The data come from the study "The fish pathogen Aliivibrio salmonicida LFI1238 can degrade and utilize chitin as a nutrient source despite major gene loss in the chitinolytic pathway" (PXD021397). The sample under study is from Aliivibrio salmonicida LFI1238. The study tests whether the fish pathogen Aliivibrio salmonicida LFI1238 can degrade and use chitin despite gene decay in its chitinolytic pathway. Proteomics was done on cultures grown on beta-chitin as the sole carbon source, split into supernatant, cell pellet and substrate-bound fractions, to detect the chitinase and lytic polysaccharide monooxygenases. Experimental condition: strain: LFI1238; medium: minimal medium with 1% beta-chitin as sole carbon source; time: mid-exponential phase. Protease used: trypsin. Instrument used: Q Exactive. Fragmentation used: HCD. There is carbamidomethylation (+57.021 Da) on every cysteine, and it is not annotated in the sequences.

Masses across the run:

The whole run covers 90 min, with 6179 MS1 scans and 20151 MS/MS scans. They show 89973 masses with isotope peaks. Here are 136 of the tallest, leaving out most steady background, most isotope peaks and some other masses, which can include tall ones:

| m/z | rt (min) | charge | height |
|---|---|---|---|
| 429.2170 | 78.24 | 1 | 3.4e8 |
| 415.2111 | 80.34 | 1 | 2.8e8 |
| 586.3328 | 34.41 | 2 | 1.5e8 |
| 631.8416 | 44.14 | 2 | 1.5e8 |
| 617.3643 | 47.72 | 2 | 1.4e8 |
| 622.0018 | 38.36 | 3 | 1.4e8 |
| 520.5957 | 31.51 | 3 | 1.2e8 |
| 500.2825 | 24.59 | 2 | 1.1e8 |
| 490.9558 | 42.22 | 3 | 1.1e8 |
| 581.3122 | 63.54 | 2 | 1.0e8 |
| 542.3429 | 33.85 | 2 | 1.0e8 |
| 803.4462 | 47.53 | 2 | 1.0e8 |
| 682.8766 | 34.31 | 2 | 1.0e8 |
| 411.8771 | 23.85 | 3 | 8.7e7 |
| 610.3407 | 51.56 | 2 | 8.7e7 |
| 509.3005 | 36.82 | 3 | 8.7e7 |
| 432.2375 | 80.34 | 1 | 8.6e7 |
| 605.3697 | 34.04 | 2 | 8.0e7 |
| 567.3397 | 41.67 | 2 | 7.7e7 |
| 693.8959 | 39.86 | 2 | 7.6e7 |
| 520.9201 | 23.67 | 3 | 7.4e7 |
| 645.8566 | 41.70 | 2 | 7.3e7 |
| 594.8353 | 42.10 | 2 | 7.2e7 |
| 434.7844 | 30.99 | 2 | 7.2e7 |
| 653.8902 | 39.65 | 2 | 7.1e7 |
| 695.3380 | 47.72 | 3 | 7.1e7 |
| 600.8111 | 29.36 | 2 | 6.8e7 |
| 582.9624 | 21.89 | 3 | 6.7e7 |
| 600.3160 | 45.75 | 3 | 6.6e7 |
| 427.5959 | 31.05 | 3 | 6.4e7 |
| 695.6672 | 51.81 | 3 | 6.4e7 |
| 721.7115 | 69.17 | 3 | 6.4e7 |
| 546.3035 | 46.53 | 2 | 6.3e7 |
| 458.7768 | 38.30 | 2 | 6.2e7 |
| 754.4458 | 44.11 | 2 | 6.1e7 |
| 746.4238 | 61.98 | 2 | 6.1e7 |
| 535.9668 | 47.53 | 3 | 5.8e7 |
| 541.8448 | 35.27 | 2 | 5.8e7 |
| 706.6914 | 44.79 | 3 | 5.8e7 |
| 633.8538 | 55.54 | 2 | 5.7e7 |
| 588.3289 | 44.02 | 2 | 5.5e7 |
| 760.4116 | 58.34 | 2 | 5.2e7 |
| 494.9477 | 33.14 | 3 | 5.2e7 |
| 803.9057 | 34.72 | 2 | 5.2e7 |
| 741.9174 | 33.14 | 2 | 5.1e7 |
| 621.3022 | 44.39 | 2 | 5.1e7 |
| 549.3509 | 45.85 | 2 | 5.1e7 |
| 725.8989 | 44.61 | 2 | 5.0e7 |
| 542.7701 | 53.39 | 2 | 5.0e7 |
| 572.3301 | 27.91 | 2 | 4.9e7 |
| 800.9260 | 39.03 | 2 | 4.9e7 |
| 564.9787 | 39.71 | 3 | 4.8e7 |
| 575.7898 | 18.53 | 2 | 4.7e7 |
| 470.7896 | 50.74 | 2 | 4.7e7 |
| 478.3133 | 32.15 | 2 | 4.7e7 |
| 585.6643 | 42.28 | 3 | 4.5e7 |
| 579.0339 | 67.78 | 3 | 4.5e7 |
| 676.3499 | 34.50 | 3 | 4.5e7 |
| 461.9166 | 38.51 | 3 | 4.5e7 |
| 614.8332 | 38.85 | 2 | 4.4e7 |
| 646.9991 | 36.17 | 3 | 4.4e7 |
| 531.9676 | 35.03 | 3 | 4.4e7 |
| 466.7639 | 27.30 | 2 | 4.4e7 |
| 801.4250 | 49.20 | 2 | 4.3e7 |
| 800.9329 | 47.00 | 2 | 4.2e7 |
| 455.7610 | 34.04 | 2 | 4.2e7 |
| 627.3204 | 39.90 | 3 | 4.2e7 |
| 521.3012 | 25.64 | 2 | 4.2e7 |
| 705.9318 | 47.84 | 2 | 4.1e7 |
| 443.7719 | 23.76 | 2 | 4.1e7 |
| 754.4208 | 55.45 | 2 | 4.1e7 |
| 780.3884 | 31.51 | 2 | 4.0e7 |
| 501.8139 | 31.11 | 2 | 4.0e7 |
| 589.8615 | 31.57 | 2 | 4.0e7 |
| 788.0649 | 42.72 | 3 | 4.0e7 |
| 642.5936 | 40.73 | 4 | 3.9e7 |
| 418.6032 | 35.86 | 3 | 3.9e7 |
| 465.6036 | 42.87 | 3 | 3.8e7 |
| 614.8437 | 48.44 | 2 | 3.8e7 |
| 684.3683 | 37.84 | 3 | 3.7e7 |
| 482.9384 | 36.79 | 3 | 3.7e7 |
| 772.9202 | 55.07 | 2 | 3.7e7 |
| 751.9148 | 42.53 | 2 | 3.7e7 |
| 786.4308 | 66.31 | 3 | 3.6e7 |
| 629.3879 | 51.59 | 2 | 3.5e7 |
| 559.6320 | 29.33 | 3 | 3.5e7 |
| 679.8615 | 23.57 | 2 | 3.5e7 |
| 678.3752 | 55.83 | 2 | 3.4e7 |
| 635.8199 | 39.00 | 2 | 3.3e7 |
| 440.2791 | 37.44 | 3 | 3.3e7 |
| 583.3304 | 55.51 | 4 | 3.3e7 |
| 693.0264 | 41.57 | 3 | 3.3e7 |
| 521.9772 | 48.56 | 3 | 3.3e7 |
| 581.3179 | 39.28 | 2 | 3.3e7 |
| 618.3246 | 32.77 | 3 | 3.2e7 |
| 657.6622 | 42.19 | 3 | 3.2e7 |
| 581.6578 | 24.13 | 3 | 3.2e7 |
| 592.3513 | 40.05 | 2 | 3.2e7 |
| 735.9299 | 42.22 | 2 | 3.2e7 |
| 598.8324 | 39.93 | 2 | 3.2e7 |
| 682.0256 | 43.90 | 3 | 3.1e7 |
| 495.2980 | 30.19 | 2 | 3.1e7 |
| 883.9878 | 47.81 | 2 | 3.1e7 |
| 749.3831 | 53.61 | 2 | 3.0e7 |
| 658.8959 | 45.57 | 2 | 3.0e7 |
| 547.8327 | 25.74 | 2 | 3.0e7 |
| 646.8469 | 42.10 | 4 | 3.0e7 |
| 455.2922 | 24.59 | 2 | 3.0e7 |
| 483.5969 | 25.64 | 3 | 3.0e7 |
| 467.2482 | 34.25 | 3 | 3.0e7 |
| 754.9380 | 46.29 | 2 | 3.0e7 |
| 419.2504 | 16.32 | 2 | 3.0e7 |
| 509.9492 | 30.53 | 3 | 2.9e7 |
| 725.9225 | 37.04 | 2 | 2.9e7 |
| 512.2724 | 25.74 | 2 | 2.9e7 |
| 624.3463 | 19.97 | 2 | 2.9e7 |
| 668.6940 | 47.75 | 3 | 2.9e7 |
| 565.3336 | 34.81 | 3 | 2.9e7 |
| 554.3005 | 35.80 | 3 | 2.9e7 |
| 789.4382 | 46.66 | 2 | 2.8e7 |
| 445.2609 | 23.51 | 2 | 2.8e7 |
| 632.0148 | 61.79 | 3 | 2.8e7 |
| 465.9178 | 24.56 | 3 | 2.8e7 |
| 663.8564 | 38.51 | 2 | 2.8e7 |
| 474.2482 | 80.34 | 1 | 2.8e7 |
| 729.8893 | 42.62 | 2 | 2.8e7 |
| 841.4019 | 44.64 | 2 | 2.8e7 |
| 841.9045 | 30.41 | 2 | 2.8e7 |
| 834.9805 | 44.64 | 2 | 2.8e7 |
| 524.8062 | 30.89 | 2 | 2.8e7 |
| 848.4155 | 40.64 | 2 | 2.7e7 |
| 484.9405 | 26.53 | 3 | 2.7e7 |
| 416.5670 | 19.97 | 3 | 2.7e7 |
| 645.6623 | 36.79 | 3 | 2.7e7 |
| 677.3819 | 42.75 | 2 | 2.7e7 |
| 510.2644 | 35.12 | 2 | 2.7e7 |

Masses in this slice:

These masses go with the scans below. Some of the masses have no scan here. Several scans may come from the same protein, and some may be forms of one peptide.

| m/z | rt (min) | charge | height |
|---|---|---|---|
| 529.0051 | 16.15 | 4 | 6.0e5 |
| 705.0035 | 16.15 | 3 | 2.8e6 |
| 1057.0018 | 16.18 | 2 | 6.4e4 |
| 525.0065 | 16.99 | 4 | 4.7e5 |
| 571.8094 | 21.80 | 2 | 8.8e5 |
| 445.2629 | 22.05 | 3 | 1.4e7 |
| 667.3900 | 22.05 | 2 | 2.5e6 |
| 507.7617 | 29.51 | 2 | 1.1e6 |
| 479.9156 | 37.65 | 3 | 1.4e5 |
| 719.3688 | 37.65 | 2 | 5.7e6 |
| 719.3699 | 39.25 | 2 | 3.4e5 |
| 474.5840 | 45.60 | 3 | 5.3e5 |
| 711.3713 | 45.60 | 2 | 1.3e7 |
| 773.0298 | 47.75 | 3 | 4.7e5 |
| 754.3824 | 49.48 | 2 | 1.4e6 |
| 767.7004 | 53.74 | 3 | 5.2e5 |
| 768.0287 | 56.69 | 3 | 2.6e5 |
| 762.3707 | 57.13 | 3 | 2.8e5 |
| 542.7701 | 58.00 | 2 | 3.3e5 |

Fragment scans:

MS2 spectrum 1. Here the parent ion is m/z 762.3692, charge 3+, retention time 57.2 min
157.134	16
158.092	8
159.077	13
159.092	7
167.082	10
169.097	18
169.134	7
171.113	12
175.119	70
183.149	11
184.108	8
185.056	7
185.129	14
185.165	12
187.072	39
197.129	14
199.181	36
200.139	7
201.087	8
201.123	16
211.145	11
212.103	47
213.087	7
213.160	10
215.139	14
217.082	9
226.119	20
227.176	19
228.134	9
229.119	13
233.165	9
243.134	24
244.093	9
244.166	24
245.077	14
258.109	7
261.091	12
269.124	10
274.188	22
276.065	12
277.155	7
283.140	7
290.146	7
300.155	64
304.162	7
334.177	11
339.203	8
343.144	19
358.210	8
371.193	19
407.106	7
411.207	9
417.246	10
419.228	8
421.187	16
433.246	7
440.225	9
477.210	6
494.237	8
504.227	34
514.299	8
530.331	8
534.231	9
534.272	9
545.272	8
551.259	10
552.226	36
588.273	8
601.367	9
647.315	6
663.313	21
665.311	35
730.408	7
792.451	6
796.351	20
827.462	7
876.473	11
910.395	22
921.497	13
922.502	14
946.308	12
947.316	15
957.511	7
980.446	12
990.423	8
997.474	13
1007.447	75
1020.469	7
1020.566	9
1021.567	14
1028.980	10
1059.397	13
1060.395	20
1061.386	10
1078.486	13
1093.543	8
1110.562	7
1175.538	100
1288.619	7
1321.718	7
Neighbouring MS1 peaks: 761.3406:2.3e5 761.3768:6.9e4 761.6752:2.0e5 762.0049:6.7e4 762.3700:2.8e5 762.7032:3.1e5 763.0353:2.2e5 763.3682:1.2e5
Best candidate: GELFGPNGPQLPAPNMLMMDR
Reliability: 99%
Other candidates: -
Marked peaks: {"1175.538": "y10", "1007.447": "y8", "175.119": "y1", "300.155": "b3", "212.103": "PN internal", "187.072": "b2", "552.226": "y4", "665.311": "y5", "504.227": "y8 2+", "243.134": "EL internal", "910.395": "y7", "796.351": "y6", "226.119": "PQ internal", "343.144": "PNM internal", "169.097": "PA internal", "421.187": "y3", "215.139": "EL-CO internal", "1078.486": "y9", "159.077": "a2", "997.474": "b10", "980.446": "b10-NH3", "183.149": "LP-CO internal", "211.145": "LP internal", "269.124": "GPN internal", "494.237": "PNGPQ internal", "588.273": "y10 2+", "158.092": "y1-NH3", "184.108": "PN-CO internal", "339.203": "PQL internal", "990.423": "y8-NH3", "290.146": "y2", "1288.619": "y11", "283.140": "GPQ internal", "1110.562": "b11"}

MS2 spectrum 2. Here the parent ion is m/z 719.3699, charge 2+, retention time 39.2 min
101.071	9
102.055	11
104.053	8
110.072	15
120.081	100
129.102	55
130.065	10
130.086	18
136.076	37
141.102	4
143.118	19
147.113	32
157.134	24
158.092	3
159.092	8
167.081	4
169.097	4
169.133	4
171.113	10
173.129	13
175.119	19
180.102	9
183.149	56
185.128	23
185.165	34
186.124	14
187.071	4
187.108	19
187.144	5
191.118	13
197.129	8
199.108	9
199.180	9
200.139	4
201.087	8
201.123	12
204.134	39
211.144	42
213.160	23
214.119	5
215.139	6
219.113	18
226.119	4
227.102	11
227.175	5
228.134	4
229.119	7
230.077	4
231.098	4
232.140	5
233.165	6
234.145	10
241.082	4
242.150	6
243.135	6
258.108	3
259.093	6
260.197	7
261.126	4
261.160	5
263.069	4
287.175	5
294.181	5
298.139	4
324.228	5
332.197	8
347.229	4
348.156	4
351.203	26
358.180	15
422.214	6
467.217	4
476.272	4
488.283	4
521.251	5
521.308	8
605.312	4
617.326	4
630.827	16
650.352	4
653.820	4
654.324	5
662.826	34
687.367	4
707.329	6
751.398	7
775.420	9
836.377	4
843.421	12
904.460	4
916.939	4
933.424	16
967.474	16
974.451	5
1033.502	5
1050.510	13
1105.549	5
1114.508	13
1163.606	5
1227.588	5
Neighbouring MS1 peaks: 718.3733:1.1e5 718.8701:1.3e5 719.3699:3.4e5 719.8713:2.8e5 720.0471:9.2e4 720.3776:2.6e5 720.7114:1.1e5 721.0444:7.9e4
Best candidate: IPLM(+15.99)SETEGLFGK
Reliability: 99%
Other candidates: -
Marked peaks: {"120.081": "F immonium", "183.149": "a2", "129.102": "y1-H2O", "211.144": "b2", "204.134": "y2", "662.826": "y12 2+", "147.113": "y1", "351.203": "y3", "187.108": "y2-NH3", "130.086": "y1-NH3", "967.474": "y9", "630.827": "y12-CH4SO 2+", "358.180": "PLM(+15.99) internal", "186.124": "y2-H2O", "1050.510": "y10-CH4SO", "1114.508": "y10", "102.055": "E immonium", "104.053": "M immonium", "521.308": "y5", "751.398": "y7", "974.451": "b9", "1227.588": "y11", "654.324": "y12-H2O 2+ isotope", "324.228": "b3", "650.352": "y6", "653.820": "y12-H2O 2+", "348.156": "LM(+15.99)S internal", "687.367": "precursor-CH4SO 2+"}

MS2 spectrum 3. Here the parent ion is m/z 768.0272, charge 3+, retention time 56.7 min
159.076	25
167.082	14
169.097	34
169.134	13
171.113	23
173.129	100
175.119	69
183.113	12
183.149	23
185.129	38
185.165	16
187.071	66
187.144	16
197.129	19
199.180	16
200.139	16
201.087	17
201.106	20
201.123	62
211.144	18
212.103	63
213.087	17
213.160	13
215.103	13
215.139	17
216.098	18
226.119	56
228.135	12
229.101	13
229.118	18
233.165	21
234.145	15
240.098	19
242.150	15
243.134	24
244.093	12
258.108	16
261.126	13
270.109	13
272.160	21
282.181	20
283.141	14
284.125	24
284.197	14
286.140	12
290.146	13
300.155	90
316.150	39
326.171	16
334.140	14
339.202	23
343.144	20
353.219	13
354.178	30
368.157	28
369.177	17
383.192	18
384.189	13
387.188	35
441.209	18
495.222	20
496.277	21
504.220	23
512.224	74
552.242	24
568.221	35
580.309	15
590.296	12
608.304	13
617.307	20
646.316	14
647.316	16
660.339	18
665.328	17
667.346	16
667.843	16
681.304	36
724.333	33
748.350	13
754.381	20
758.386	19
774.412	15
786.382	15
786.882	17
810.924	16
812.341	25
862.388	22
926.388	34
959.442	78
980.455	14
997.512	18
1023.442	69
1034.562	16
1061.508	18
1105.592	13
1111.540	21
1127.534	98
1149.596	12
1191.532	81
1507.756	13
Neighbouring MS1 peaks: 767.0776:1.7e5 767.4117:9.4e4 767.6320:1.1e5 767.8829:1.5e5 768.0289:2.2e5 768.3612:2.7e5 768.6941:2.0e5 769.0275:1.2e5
Compared with scan 1, this peptide measures about 16.97 Da heavier. Recurring here: scan 1's b2, b3, y1 and y2.
Best candidate: GELFGPN(+0.98)GPQLPAPNMLMM(+15.99)DR
Reliability: 80%
Other candidates: GELFGPNGPQ(+0.98)LPAPNMLM(+15.99)MDR 10%; GELFGPNGPQ(+0.98)LPAPNMLMM(+15.99)DR 5%
Same sequence; the site is what is uncertain.
Marked peaks, taking the likeliest candidate: {"1127.534": "y10-CH4SO", "300.155": "b3", "1191.532": "y10", "959.442": "y8-CH4SO", "512.224": "y8 2+", "175.119": "y1", "1023.442": "y8", "187.071": "b2", "681.304": "y5", "568.221": "y4", "926.388": "y7", "159.076": "a2", "812.341": "y6", "339.202": "PQL internal", "504.220": "y4-CH4SO", "862.388": "y7-CH4SO", "1111.540": "b11", "272.160": "a3", "343.144": "PNM internal", "282.181": "LPA internal", "617.307": "y5-CH4SO", "495.222": "PN(+0.98)GPQ internal", "283.141": "GPQ internal", "980.455": "b10-H2O", "748.350": "y6-CH4SO", "290.146": "y2", "270.109": "GPN(+0.98) internal", "608.304": "PN(+0.98)GPQL internal"}

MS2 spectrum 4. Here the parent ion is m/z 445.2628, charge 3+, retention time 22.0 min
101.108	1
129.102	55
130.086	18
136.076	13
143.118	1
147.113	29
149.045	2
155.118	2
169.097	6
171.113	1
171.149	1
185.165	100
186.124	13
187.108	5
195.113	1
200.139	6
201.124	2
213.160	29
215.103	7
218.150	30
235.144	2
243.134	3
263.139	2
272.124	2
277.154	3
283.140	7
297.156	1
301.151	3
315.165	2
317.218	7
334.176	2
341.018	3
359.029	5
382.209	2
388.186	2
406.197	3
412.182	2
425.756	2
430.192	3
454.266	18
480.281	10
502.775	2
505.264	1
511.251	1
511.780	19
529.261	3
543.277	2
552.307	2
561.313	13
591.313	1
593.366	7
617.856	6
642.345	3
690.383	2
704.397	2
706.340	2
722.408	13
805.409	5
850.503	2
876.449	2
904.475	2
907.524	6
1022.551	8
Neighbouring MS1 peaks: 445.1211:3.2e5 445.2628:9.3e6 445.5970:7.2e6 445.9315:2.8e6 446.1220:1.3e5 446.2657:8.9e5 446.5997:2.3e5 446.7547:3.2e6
Best candidate: VLVDGKEIYVAK
Reliability: 99%
Other candidates: -
Marked peaks: {"185.165": "a2", "129.102": "y1-H2O", "218.150": "y2", "147.113": "y1", "213.160": "b2", "511.780": "y9 2+", "454.266": "y8 2+", "130.086": "y1-NH3", "722.408": "y6", "186.124": "GK internal", "136.076": "Y immonium", "561.313": "y10 2+", "480.281": "y4", "1022.551": "y9", "593.366": "y5", "215.103": "VD internal", "317.218": "y3", "907.524": "y8", "617.856": "y11 2+", "200.139": "y2-H2O", "187.108": "VD-CO internal", "277.154": "IY internal", "301.151": "DGK internal", "243.134": "EI internal", "406.197": "EIY internal", "430.192": "DGKE internal", "235.144": "YV-CO internal", "315.165": "GKE internal", "704.397": "y6-H2O", "263.139": "YV internal", "850.503": "y7", "201.124": "y2-NH3", "272.124": "VDG internal", "425.756": "y7 2+", "502.775": "y9-H2O 2+", "388.186": "EIY-H2O internal", "552.307": "y10-H2O 2+", "334.176": "YVA internal", "101.108": "K immonium", "171.113": "VA internal", "297.156": "GKE-H2O internal", "143.118": "VA-CO internal", "505.264": "EIYV internal"}

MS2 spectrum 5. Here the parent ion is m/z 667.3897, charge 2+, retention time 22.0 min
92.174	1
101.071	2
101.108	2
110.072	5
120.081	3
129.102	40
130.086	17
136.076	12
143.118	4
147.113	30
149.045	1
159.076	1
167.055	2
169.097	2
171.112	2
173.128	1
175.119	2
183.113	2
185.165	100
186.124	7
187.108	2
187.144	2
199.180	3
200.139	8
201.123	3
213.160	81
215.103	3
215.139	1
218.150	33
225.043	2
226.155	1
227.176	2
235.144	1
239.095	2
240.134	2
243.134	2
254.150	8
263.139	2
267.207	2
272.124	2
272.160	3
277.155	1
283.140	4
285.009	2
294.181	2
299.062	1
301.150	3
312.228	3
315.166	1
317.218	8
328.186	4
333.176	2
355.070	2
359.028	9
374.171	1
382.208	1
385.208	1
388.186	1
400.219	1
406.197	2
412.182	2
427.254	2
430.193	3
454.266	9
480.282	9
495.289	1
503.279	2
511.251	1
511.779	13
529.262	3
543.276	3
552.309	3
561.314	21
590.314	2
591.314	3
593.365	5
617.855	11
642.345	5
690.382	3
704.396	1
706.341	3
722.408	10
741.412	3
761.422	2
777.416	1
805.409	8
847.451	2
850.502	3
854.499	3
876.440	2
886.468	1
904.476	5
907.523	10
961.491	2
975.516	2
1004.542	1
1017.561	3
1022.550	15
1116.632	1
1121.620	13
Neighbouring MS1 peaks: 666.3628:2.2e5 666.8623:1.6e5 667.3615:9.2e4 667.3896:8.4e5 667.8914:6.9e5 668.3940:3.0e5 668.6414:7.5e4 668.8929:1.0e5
Same neutral mass as scan 4, in a different charge state and at about the same time. Recurring here: scan 4's y6, y7, y8, y8 2+, y9, y9 2+, y10 2+ and y11 2+.
Best candidate: VLVDGKEIYVAK
Reliability: 99%
Other candidates: -
Marked peaks: {"185.165": "a2", "213.160": "b2", "129.102": "y1-H2O", "218.150": "y2", "147.113": "y1", "561.314": "y10 2+", "130.086": "y1-NH3", "1022.550": "y9", "1121.620": "y10", "511.779": "y9 2+", "136.076": "Y immonium", "617.855": "y11 2+", "907.523": "y8", "722.408": "y6", "480.282": "y4", "454.266": "y8 2+", "317.218": "y3", "200.139": "y2-H2O", "186.124": "GK internal", "593.365": "y5", "143.118": "VA-CO internal", "328.186": "LVD internal", "215.103": "VD internal", "854.499": "b8", "201.123": "y2-NH3", "741.412": "b7", "312.228": "b3", "552.309": "y10-H2O 2+", "850.502": "y7", "430.193": "DGKE internal", "1017.561": "b9", "301.150": "DGK internal", "187.108": "VD-CO internal", "427.254": "b4", "101.108": "K immonium", "263.139": "YV internal", "406.197": "EIY internal", "272.124": "VDG internal", "171.112": "VA internal", "243.134": "EI internal", "235.144": "YV-CO internal", "215.139": "EI-CO internal", "400.219": "VDGK internal", "1004.542": "y9-H2O", "388.186": "EIY-H2O internal", "1116.632": "b10", "315.166": "GKE internal", "385.208": "LVDG internal", "277.155": "IY internal", "704.396": "y6-H2O"}
Looks chimeric with: GTLVNGTVSAVDAK (2+), giving b2 159.076, b3 272.160, y3 333.176, y5 503.279, y6 590.314, y9 847.451, y10 961.491

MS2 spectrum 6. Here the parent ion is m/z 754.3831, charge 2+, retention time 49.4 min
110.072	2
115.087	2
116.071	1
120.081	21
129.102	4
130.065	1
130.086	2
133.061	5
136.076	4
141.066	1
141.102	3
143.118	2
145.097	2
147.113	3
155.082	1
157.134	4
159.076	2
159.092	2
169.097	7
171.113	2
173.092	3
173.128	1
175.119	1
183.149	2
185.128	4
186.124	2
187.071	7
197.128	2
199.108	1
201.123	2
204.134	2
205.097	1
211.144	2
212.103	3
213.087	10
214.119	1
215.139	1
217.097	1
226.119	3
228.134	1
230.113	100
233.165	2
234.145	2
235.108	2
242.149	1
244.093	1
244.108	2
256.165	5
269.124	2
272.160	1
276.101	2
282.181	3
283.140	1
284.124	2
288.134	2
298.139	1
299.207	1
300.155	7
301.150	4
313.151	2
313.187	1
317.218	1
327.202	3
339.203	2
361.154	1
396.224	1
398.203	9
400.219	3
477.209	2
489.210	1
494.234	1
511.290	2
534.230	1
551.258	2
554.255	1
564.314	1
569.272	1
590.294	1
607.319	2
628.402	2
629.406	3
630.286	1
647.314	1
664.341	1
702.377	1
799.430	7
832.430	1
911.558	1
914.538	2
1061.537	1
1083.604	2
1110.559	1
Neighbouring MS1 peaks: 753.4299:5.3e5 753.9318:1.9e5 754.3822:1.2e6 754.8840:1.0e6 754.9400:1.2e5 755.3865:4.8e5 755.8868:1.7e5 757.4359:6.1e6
Against scan 1, this peptide measures about 777.33 Da lighter. Shared peaks include scan 1's b2, b3 and b11. Shifted by that mass: that scan's y7 to 133.061 (y1 here), y8 to 230.113 (y2 here), y9 to 301.150 (y3 here), y10 to 398.203 (y4 here), y11 to 511.290 (y5 here).
Best candidate: GELFGPNGPQLPAPN
Reliability: 99%
Other candidates: -
Marked peaks: {"230.113": "y2", "120.081": "F immonium", "213.087": "y2-NH3", "398.203": "y4", "187.071": "b2", "300.155": "b3", "169.097": "PA internal", "133.061": "y1", "301.150": "y3", "141.102": "PA-CO internal", "212.103": "y2-H2O", "226.119": "PQ internal", "282.181": "LPA internal", "159.076": "a2", "211.144": "LP internal", "339.203": "PQL internal", "183.149": "LP-CO internal", "511.290": "y5", "607.319": "PNGPQL internal", "269.124": "GPN internal", "284.124": "y3-NH3", "272.160": "a3", "283.140": "y3-H2O", "242.149": "QL internal", "155.082": "GP internal", "494.234": "PNGPQ internal", "396.224": "GPQL internal", "205.097": "FG internal", "1061.537": "y11", "1110.559": "b11"}

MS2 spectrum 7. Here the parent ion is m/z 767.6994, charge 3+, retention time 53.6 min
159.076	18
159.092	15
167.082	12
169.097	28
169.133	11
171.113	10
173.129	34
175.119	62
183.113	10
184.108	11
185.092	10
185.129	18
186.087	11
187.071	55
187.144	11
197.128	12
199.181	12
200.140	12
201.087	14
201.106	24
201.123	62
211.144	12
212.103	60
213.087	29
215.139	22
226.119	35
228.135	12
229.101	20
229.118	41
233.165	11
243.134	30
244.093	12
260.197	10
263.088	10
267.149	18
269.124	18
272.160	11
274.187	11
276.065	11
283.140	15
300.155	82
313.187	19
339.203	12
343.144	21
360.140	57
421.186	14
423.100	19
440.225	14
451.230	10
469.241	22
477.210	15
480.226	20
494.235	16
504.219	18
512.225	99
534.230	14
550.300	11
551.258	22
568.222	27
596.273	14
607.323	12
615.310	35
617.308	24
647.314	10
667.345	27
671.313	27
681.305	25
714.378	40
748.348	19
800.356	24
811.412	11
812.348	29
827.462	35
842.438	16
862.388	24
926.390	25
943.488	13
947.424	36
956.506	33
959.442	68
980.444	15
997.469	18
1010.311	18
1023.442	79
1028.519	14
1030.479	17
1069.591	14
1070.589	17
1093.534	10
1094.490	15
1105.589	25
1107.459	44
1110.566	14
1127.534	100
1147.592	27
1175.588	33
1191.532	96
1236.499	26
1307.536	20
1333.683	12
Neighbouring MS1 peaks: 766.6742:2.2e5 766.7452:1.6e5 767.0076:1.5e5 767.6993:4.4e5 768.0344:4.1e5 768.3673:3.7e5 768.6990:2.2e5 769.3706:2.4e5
Compared with scan 1, the neutral mass is about 15.99 Da heavier. The peaks in common include that scan's b2, b3, b10, b11, y1 and y3. Moved by the same mass: scan 1's y4 to 568.222, y5 to 681.305, y6 to 812.348, y7 to 926.390, y8 to 1023.442.
Best candidate: GELFGPNGPQLPAPNMLM(+15.99)MDR
Reliability: 95%
Other candidates: -
Marked peaks: {"1127.534": "y10-CH4SO", "512.225": "y8 2+", "1191.532": "y10", "300.155": "b3", "1023.442": "y8", "959.442": "y8-CH4SO", "175.119": "y1", "187.071": "b2", "812.348": "y6", "568.222": "y4", "926.390": "y7", "681.305": "y5", "862.388": "y7-CH4SO", "617.308": "y5-CH4SO", "343.144": "PNM internal", "480.226": "y8-CH4SO 2+", "748.348": "y6-CH4SO", "159.076": "a2", "997.469": "b10", "269.124": "GPN internal", "1030.479": "y9-CH4SO", "494.235": "PNGPQ internal", "1094.490": "y9", "980.444": "b10-NH3", "283.140": "GPQ internal", "1110.566": "b11", "421.186": "y3", "596.273": "y10 2+", "339.203": "PQL internal", "607.323": "PNGPQL internal", "272.160": "a3", "1093.534": "b11-NH3"}

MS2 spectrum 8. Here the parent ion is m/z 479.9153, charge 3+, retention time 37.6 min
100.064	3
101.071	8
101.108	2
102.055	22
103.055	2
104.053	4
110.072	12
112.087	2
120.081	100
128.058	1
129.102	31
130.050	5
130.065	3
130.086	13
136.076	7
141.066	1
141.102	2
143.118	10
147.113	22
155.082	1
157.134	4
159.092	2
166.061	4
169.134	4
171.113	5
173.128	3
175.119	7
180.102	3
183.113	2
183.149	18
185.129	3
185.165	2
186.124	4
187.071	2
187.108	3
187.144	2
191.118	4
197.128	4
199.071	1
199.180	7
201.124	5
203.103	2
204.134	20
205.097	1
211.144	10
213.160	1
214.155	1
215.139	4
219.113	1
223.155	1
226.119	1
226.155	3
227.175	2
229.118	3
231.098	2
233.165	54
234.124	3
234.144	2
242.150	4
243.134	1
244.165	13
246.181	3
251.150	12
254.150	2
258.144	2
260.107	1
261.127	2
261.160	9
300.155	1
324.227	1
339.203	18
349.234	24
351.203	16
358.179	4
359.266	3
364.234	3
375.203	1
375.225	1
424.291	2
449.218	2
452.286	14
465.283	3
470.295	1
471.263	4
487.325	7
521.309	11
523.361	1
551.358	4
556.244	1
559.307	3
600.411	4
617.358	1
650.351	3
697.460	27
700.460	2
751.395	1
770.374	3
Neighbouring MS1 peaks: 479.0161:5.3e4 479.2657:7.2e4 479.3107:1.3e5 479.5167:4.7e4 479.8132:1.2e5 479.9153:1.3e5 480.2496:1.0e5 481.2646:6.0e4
The same neutral mass as scan 2, at another charge, but 2 min earlier. The peaks in common include scan 2's b2, b3, y1, y2, y3, y5, y6 and y7.
Best candidate: IPLM(+15.99)SETEGLFGK
Reliability: 99%
Other candidates: -
Marked peaks: {"120.081": "F immonium", "129.102": "y1-H2O", "147.113": "y1", "102.055": "E immonium", "204.134": "y2", "183.149": "a2", "351.203": "y3", "130.086": "y1-NH3", "521.309": "y5", "211.144": "b2", "261.160": "y5 2+", "186.124": "y2-H2O", "358.179": "PLM(+15.99) internal", "104.053": "M immonium", "471.263": "b4", "187.108": "y2-NH3", "650.351": "y6", "770.374": "b7-H2O", "101.108": "K immonium", "300.155": "EGL internal", "751.395": "y7", "324.227": "b3", "375.203": "GLFG internal"}

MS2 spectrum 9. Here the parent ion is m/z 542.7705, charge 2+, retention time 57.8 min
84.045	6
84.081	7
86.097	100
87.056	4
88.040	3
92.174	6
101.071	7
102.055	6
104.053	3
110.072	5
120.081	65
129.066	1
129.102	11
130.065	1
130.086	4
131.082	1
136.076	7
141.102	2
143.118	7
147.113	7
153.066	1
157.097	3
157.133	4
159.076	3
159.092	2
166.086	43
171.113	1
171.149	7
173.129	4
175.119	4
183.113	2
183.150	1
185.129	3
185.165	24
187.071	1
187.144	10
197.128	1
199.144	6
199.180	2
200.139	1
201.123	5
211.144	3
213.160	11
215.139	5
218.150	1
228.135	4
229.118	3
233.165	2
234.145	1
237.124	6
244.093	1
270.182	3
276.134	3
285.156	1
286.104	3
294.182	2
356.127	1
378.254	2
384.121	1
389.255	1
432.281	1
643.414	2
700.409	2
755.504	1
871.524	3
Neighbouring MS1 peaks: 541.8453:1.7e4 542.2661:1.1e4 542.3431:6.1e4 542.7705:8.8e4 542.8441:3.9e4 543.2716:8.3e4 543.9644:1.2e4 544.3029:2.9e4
Best candidate: VGLFQDTSAF
Reliability: 90%
Other candidates: -
Marked peaks: {"86.097": "L/I immonium", "120.081": "F immonium", "166.086": "y1", "129.102": "a2", "143.118": "GL-CO internal", "101.071": "Q immonium", "84.045": "Q-NH3 immonium", "237.124": "y2", "276.134": "FQ internal", "88.040": "D immonium", "270.182": "b3", "157.097": "b2", "159.076": "SA internal", "244.093": "QD internal", "171.113": "GL internal", "131.082": "SA-CO internal"}

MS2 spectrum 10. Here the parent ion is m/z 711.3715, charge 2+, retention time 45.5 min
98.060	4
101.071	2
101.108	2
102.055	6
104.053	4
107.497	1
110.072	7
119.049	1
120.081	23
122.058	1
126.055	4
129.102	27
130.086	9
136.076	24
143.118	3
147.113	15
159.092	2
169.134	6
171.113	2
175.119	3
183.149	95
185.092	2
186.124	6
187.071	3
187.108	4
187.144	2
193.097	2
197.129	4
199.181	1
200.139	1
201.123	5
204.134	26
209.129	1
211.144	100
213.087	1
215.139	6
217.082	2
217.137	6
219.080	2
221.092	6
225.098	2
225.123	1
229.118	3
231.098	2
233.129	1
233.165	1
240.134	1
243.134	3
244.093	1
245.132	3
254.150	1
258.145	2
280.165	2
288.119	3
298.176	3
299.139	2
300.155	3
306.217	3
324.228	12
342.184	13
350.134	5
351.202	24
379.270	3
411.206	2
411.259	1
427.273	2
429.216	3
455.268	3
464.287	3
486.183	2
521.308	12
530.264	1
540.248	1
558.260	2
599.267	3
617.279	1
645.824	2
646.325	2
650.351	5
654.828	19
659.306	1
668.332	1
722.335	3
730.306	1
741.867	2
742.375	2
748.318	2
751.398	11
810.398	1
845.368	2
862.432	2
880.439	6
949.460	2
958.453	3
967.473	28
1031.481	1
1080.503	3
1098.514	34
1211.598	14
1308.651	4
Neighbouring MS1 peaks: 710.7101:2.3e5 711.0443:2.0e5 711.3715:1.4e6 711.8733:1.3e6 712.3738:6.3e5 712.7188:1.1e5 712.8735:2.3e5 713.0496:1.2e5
Compared with scan 8, the neutral mass is about 16.00 Da lighter. Shared peaks include scan 8's b2, b3, y1, y2, y3, y5, y6 and y7. Shifted by that mass: scan 8's b4 to 455.268.
Best candidate: IPLMSETEGLFGK
Reliability: 99%
Other candidates: -
Marked peaks: {"211.144": "b2", "183.149": "a2", "1098.514": "y10", "967.473": "y9", "129.102": "y1-H2O", "204.134": "y2", "351.202": "y3", "120.081": "F immonium", "654.828": "y12 2+", "147.113": "y1", "1211.598": "y11", "342.184": "PLM internal", "324.228": "b3", "521.308": "y5", "751.398": "y7", "130.086": "y1-NH3", "186.124": "y2-H2O", "217.137": "LM-CO internal", "880.439": "y8", "102.055": "E immonium", "650.351": "y6", "104.053": "M immonium", "187.108": "y2-NH3", "1308.651": "y12", "464.287": "y4", "429.216": "PLMS internal", "187.071": "EG internal", "958.453": "b9", "455.268": "b4", "300.155": "EGL internal", "306.217": "b3-H2O", "288.119": "TEG internal", "143.118": "GL-CO internal", "245.132": "LM internal", "1080.503": "y10-H2O", "646.325": "y12-H2O 2+ isotope", "645.824": "y12-H2O 2+", "949.460": "y9-H2O", "427.273": "a4", "219.080": "MS internal", "558.260": "PLMSE internal", "217.082": "SE internal", "171.113": "GL internal", "101.108": "K immonium", "231.098": "ET internal", "862.432": "y8-H2O", "659.306": "PLMSET internal", "213.087": "ET-H2O internal"}

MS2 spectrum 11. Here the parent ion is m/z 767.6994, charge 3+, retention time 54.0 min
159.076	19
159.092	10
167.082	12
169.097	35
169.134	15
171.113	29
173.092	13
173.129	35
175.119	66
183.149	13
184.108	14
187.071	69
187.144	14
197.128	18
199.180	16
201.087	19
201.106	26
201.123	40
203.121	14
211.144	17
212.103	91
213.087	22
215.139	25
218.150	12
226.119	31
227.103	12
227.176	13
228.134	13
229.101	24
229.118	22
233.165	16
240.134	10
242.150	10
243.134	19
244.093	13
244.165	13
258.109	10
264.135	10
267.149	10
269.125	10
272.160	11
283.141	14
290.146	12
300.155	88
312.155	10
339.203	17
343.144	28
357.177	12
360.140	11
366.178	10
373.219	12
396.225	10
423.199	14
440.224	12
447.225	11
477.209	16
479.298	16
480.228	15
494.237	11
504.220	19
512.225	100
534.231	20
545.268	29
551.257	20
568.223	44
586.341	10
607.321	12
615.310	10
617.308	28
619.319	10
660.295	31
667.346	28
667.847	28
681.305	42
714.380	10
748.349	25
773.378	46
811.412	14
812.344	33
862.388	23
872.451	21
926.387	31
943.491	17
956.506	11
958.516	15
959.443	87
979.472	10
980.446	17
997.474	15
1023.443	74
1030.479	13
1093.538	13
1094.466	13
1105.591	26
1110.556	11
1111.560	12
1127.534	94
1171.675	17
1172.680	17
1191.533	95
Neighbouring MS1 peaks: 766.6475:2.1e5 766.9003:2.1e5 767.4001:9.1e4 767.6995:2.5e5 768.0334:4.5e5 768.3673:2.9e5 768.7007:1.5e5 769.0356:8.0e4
The same precursor as scan 7 and at about the same time. A modification may sit on another residue here, which would move the fragments between the two sites. Shared peaks include that scan's y1, y4, y5, y6, y7, y8, y8 2+ and y10.
Best candidate: GELFGPNGPQLPAPNMLMM(+15.99)DR
Reliability: 55%
Other candidates: GELFGPNGPQLPAPNMLM(+15.99)MDR 45%
Same sequence; the site is what is uncertain.
Marked peaks, taking the likeliest candidate: {"512.225": "y8 2+", "1191.533": "y10", "1127.534": "y10-CH4SO", "300.155": "b3", "959.443": "y8-CH4SO", "1023.443": "y8", "187.071": "b2", "175.119": "y1", "568.223": "y4", "681.305": "y5", "812.344": "y6", "926.387": "y7", "617.308": "y5-CH4SO", "343.144": "PNM internal", "748.349": "y6-CH4SO", "862.388": "y7-CH4SO", "504.220": "y4-CH4SO", "159.076": "a2", "980.446": "b10-NH3", "339.203": "PQL internal", "480.228": "y8-CH4SO 2+", "997.474": "b10", "283.141": "GPQ internal", "1093.538": "b11-NH3", "1030.479": "y9-CH4SO", "607.321": "PNGPQL internal", "1111.560": "b11 isotope", "290.146": "y2", "494.237": "PNGPQ internal", "1110.556": "b11", "272.160": "a3", "447.225": "b4", "269.125": "GPN internal", "396.225": "GPQL internal", "366.178": "PNGP internal", "979.472": "b10-H2O"}

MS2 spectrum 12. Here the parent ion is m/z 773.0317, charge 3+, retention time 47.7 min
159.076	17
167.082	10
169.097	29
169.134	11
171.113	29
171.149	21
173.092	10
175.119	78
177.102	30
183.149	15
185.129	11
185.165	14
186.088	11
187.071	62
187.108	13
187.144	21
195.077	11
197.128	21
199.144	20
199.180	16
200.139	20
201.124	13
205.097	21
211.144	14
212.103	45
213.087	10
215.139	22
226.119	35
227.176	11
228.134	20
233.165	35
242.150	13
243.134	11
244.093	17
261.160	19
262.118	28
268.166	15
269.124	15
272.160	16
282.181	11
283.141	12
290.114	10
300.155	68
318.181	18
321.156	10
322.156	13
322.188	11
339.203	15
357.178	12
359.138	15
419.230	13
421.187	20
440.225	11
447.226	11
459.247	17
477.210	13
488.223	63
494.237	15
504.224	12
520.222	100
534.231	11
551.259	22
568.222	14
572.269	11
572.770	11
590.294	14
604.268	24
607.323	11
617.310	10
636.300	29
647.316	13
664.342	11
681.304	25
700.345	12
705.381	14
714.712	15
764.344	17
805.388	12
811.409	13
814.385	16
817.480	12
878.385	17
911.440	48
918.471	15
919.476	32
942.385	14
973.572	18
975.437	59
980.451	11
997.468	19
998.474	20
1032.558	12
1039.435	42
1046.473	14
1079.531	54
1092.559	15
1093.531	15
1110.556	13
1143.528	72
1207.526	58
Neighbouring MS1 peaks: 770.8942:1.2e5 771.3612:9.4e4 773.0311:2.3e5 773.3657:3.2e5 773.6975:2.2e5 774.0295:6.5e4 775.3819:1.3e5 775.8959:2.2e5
Against scan 7, the neutral mass is about 16.00 Da heavier. Shared peaks include scan 7's b2, b3, b10, b11, y1, y3, y4 and y5. Moved by the same mass, divided by the ion's charge: scan 7's y7 to 942.385, y8 to 1039.435, y8 2+ to 520.222, y10 to 1207.526, y10 2+ to 604.268.
Best candidate: GELFGPNGPQLPAPNM(+15.99)LM(+15.99)MDR
Reliability: 95%
Other candidates: -
Marked peaks: {"520.222": "y8 2+", "175.119": "y1", "1143.528": "y10-CH4SO", "300.155": "b3", "488.223": "y8-CH4SO 2+", "187.071": "b2", "975.437": "y8-CH4SO", "1207.526": "y10", "1039.435": "y8", "681.304": "y5", "604.268": "y10 2+", "998.474": "b10 isotope", "421.187": "y3", "997.468": "b10", "318.181": "LFG internal", "878.385": "y7-CH4SO", "764.344": "y6-CH4SO", "159.076": "a2", "272.160": "a3", "1093.531": "b11-NH3", "359.138": "PNM(+15.99) internal", "339.203": "PQL internal", "269.124": "GPN internal", "494.237": "PNGPQ internal", "568.222": "y4", "1046.473": "y9-CH4SO", "942.385": "y7", "1110.556": "b11", "419.230": "a4", "283.141": "GPQ internal", "504.224": "y4-CH4SO", "980.451": "b10-NH3", "572.770": "y10-CH4SO 2+ isotope", "607.323": "PNGPQL internal", "282.181": "LPA internal", "572.269": "y10-CH4SO 2+", "447.226": "b4", "617.310": "y5-CH4SO"}

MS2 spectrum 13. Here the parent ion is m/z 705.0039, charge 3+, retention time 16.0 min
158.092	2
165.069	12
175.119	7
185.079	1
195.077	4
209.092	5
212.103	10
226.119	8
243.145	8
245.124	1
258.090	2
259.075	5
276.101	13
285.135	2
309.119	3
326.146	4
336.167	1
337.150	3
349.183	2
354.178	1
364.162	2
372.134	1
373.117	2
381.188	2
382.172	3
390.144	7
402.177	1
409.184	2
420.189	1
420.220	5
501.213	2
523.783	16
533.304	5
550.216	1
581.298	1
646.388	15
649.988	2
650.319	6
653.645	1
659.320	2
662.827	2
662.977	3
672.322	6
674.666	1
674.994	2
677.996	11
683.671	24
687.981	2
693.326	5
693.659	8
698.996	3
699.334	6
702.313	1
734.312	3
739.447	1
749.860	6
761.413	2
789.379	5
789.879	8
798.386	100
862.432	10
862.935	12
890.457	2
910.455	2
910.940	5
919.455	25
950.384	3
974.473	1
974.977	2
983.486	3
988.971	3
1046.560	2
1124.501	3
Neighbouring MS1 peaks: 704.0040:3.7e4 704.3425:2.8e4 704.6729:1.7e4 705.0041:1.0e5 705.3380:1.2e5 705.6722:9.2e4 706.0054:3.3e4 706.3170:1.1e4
Best candidate: M(+15.99)QNKPSSYDREDLLASSR
Reliability: 99%
Other candidates: -
Marked peaks: {"798.386": "y14 2+", "919.455": "y16 2+", "683.671": "precursor-CH4SO 3+", "523.783": "y9 2+", "646.388": "y6", "276.101": "b2", "862.935": "y15 2+ isotope", "862.432": "y15 2+", "212.103": "b2-CH4SO", "243.145": "NK internal", "789.879": "y14-NH3 2+", "175.119": "y1", "390.144": "b3", "699.334": "precursor-NH3 3+", "749.860": "y13 2+", "789.379": "y14-H2O 2+", "533.304": "y5", "910.940": "y16-NH3 2+", "259.075": "b2-NH3", "420.220": "y4", "326.146": "b3-CH4SO", "734.312": "b12 2+", "983.486": "y17 2+", "698.996": "precursor-H2O 3+", "890.457": "y8", "974.977": "y17-NH3 2+", "158.092": "y1-NH3", "258.090": "b2-H2O", "501.213": "b4-NH3", "349.183": "y3", "1046.560": "y9", "761.413": "y7", "373.117": "b3-NH3", "662.827": "y11 2+", "910.455": "y16-H2O 2+", "245.124": "y2-NH3", "974.473": "y17-H2O 2+", "372.134": "b3-H2O", "581.298": "y10 2+", "550.216": "PSSYD internal"}

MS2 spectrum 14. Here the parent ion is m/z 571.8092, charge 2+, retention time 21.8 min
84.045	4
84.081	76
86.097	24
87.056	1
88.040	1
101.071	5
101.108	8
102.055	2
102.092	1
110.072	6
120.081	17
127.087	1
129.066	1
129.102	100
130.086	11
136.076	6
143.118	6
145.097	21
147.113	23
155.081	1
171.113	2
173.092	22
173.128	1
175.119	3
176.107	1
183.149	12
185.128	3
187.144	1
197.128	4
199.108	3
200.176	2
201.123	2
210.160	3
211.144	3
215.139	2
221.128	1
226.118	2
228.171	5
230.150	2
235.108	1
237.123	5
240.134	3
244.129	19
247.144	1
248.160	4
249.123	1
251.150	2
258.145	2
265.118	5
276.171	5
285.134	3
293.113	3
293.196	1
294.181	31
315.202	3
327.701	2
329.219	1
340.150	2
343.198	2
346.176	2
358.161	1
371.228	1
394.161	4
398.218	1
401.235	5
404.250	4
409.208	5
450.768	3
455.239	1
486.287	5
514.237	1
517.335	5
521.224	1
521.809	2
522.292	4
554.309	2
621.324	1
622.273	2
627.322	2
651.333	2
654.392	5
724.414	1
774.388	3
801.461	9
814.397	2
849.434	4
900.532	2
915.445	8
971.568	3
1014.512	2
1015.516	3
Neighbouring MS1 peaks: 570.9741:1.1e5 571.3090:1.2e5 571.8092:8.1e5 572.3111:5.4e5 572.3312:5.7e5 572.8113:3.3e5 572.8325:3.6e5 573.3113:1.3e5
Best candidate: KVTYEIDFK
Reliability: 99%
Other candidates: -
Marked peaks: {"129.102": "y1-H2O", "84.081": "K-NH3 immonium", "294.181": "y2", "86.097": "L/I immonium", "147.113": "y1", "120.081": "F immonium", "130.086": "y1-NH3", "915.445": "y7", "101.108": "a1", "136.076": "Y immonium", "409.208": "y3", "228.171": "b2", "276.171": "y2-H2O", "394.161": "TYE internal", "84.045": "E-H2O immonium", "849.434": "b7", "522.292": "y4", "211.144": "b2-NH3", "210.160": "b2-H2O", "1015.516": "y8 isotope", "814.397": "y6", "1014.512": "y8", "200.176": "a2", "340.150": "EID-H2O internal", "102.055": "E immonium", "651.333": "y5", "329.219": "b3", "358.161": "EID internal", "621.324": "b5", "521.224": "YEID internal", "88.040": "D immonium"}
Looks chimeric with: TAAVFHLGVTK (2+), giving b2 173.092, b3 244.129, y2 248.160, b4 343.198, y4 404.250, y5 517.335, b6 627.322, y6 654.392, y7 801.461, y8 900.532, y9 971.568

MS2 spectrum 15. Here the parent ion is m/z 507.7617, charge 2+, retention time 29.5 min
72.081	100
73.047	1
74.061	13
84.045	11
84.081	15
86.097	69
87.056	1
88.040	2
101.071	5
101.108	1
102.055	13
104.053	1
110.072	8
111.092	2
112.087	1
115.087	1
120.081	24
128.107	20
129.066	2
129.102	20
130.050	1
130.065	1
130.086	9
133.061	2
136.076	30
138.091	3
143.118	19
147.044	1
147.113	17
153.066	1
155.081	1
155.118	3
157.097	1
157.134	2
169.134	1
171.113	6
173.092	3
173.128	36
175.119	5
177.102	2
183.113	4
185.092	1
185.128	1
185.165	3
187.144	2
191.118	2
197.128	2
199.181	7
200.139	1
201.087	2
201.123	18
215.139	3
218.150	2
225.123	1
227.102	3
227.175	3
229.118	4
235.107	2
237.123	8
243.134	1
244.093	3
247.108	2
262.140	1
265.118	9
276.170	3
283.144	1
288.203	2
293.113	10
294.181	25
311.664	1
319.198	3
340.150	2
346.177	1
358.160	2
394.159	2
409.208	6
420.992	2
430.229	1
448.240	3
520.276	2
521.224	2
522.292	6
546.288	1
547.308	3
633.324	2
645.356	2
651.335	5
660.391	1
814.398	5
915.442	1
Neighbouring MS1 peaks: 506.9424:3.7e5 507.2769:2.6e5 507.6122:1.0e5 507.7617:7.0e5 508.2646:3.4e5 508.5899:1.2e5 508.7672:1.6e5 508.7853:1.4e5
Against scan 14, this peptide measures about 128.10 Da lighter. Shared peaks include that scan's y1, y2, y3, y4, y5, y6 and y7. Shifted by that mass: that scan's b3 to 201.123 (b2 here).
Best candidate: VTYEIDFK
Reliability: 99%
Other candidates: -
Marked peaks: {"72.081": "V immonium", "86.097": "L/I immonium", "173.128": "a2", "136.076": "Y immonium", "294.181": "y2", "120.081": "F immonium", "129.102": "y1-H2O", "201.123": "b2", "147.113": "y1", "84.081": "K-NH3 immonium", "74.061": "T immonium", "102.055": "E immonium", "84.045": "E-H2O immonium", "293.113": "YE internal", "130.086": "y1-NH3", "265.118": "TY internal", "237.123": "TY-CO internal", "409.208": "y3", "522.292": "y4", "814.398": "y6", "651.335": "y5", "229.118": "ID internal", "183.113": "b2-H2O", "215.139": "EI-CO internal", "276.170": "y2-H2O", "394.159": "TYE internal", "88.040": "D immonium", "521.224": "YEID internal", "358.160": "EID internal", "247.108": "TY-H2O internal", "340.150": "EID-H2O internal", "633.324": "y5-H2O", "915.442": "y7", "101.108": "K immonium", "225.123": "EI-H2O internal", "346.177": "b3-H2O", "243.134": "EI internal"}
Looks chimeric with: LIDQSTAEIVETAK (3+), giving y2 218.150, b2 227.175, y3 319.198, y4 448.240, y5 547.308, y6 660.391

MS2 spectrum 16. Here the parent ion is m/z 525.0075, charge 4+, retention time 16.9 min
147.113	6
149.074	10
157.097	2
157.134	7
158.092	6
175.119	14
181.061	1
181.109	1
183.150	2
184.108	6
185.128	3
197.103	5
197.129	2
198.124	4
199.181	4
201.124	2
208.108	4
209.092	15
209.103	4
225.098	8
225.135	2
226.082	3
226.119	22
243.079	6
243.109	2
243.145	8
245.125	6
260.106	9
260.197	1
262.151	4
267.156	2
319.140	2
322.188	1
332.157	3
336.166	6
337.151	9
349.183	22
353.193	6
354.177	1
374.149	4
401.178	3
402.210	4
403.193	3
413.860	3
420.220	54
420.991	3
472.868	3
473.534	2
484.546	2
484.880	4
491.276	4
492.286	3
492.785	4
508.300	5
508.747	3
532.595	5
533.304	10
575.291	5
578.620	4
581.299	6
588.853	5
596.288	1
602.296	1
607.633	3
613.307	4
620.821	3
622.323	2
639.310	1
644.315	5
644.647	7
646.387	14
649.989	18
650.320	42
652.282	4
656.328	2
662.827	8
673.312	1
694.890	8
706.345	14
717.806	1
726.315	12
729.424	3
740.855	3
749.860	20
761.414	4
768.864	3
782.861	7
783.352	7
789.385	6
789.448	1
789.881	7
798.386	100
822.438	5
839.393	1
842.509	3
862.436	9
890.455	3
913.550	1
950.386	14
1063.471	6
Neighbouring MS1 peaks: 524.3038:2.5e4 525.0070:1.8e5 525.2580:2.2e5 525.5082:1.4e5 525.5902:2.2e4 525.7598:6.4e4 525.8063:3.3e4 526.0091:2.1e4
Compared with scan 13, this peptide measures about 15.99 Da lighter. The peaks in common include scan 13's y6, y7, y8, y10 2+, y11 2+, y13 2+, y14 2+ and y15 2+. Shifted by that mass, divided by the ion's charge: that scan's b2 to 260.106, b3 to 374.149, b12 2+ to 726.315.
Best candidate: MQNKPSSYDREDLLASSR
Reliability: 99%
Other candidates: -
Marked peaks: {"798.386": "y14 2+", "420.220": "y4", "349.183": "y3", "749.860": "y13 2+", "175.119": "y1", "646.387": "y6", "706.345": "y12 2+", "726.315": "b12 2+", "533.304": "y5", "260.106": "b2", "862.436": "y15 2+", "662.827": "y11 2+", "243.145": "NK internal", "782.861": "b13 2+", "789.881": "y14-NH3 2+", "157.134": "LA-CO internal", "158.092": "y1-NH3", "581.299": "y10 2+", "245.125": "y2-NH3", "789.385": "y14-H2O 2+", "243.079": "b2-NH3", "532.595": "y14 3+", "575.291": "y15 3+", "262.151": "y2", "613.307": "y16 3+", "402.210": "y4-H2O", "761.414": "y7", "374.149": "b3", "332.157": "y3-NH3", "740.855": "y13-H2O 2+", "403.193": "b10 3+", "890.455": "y8", "185.128": "LA internal", "401.178": "DRE internal", "484.546": "b12 3+", "243.109": "QN internal", "267.156": "y5 2+", "839.393": "b14 2+", "717.806": "b12-NH3 2+"}

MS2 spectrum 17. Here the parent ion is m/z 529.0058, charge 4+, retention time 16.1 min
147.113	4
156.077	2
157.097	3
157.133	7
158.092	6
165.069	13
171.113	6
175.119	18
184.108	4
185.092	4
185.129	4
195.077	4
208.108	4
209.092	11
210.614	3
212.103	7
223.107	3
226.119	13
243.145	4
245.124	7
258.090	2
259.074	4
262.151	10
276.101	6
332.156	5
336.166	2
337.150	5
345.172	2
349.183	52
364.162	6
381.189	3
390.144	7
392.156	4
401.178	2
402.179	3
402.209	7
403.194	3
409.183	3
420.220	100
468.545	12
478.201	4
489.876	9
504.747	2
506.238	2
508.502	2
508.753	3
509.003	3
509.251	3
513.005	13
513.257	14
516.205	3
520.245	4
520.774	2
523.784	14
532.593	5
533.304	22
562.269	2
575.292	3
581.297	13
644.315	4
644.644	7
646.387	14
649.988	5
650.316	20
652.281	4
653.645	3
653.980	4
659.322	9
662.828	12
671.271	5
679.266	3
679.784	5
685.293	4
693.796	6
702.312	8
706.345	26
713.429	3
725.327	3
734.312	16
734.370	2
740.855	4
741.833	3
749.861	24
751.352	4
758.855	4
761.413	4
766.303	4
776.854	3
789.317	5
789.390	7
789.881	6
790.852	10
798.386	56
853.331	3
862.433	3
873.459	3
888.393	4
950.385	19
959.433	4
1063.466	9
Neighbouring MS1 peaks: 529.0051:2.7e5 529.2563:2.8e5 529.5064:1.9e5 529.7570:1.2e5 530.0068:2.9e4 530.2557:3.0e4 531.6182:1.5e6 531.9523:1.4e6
Same neutral mass as scan 13, in a different charge state and at about the same time. Recurring here: that scan's y6, y7, y9 2+, y10 2+, y11 2+, y13 2+, y14 2+ and y15 2+.
Best candidate: M(+15.99)QNKPSSYDREDLLASSR
Reliability: 99%
Other candidates: -
Marked peaks: {"420.220": "y4", "798.386": "y14 2+", "349.183": "y3", "706.345": "y12 2+", "749.861": "y13 2+", "533.304": "y5", "175.119": "y1", "734.312": "b12 2+", "646.387": "y6", "523.784": "y9 2+", "513.257": "precursor-CH4SO 4+ isotope", "581.297": "y10 2+", "513.005": "precursor-CH4SO 4+", "662.828": "y11 2+", "262.151": "y2", "790.852": "b13 2+", "489.876": "b12 3+", "402.209": "y4-H2O", "212.103": "b2-CH4SO", "390.144": "b3", "245.124": "y2-NH3", "157.133": "LA-CO internal", "158.092": "y1-NH3", "276.101": "b2", "789.881": "y14-NH3 2+", "332.156": "y3-NH3", "532.593": "y14 3+", "740.855": "y13-H2O 2+", "185.129": "LA internal", "259.074": "b2-NH3", "243.145": "NK internal", "685.293": "b6-NH3", "761.413": "y7", "185.092": "PS internal", "403.194": "y4-NH3", "516.205": "DRED internal", "210.614": "y4 2+", "157.097": "PS-CO internal", "575.292": "y15 3+", "862.433": "y15 2+", "258.090": "b2-H2O", "401.178": "DRE internal"}

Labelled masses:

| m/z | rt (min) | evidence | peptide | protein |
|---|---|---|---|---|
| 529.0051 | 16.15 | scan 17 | M(+15.99)QNKPSSYDREDLLASSR | fabA |
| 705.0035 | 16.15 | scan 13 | M(+15.99)QNKPSSYDREDLLASSR | fabA |
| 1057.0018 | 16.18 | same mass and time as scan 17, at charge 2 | M(+15.99)QNKPSSYDREDLLASSR | fabA |
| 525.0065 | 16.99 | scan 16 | MQNKPSSYDREDLLASSR | fabA |
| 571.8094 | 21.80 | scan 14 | KVTYEIDFK | fabA |
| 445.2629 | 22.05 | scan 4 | VLVDGKEIYVAK | fabA |
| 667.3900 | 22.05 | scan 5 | VLVDGKEIYVAK | fabA |
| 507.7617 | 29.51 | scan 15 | VTYEIDFK | fabA |
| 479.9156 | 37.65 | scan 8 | IPLM(+15.99)SETEGLFGK | fabA |
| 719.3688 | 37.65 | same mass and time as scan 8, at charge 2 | IPLM(+15.99)SETEGLFGK | fabA |
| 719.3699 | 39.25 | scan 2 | IPLM(+15.99)SETEGLFGK | fabA |
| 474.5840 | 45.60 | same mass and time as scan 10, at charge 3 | IPLMSETEGLFGK | fabA |
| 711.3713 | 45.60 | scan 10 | IPLMSETEGLFGK | fabA |
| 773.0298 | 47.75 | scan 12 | GELFGPNGPQLPAPNM(+15.99)LM(+15.99)MDR | fabA |
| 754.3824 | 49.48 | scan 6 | GELFGPNGPQLPAPN | fabA |
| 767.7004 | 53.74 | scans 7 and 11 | GELFGPNGPQLPAPNMLM(+15.99)MDR | fabA |
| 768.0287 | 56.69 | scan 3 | GELFGPN(+0.98)GPQLPAPNMLMM(+15.99)DR (site uncertain) | fabA |
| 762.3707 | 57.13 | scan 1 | GELFGPNGPQLPAPNMLMMDR | fabA |
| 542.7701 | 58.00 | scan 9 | VGLFQDTSAF | fabA |

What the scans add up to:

- Scans 1, 2, 3, 4, 5, 6, 7, 8, 9, 10, 11, 12, 13, 14, 15, 16 and 17: 8 peptides of 3-hydroxydecanoyl-[acyl-carrier-protein] dehydratase (fabA, B6ELS3). These scans cover residues 1-52, 124-132, 148-159 and 163-172 of its 172 residues.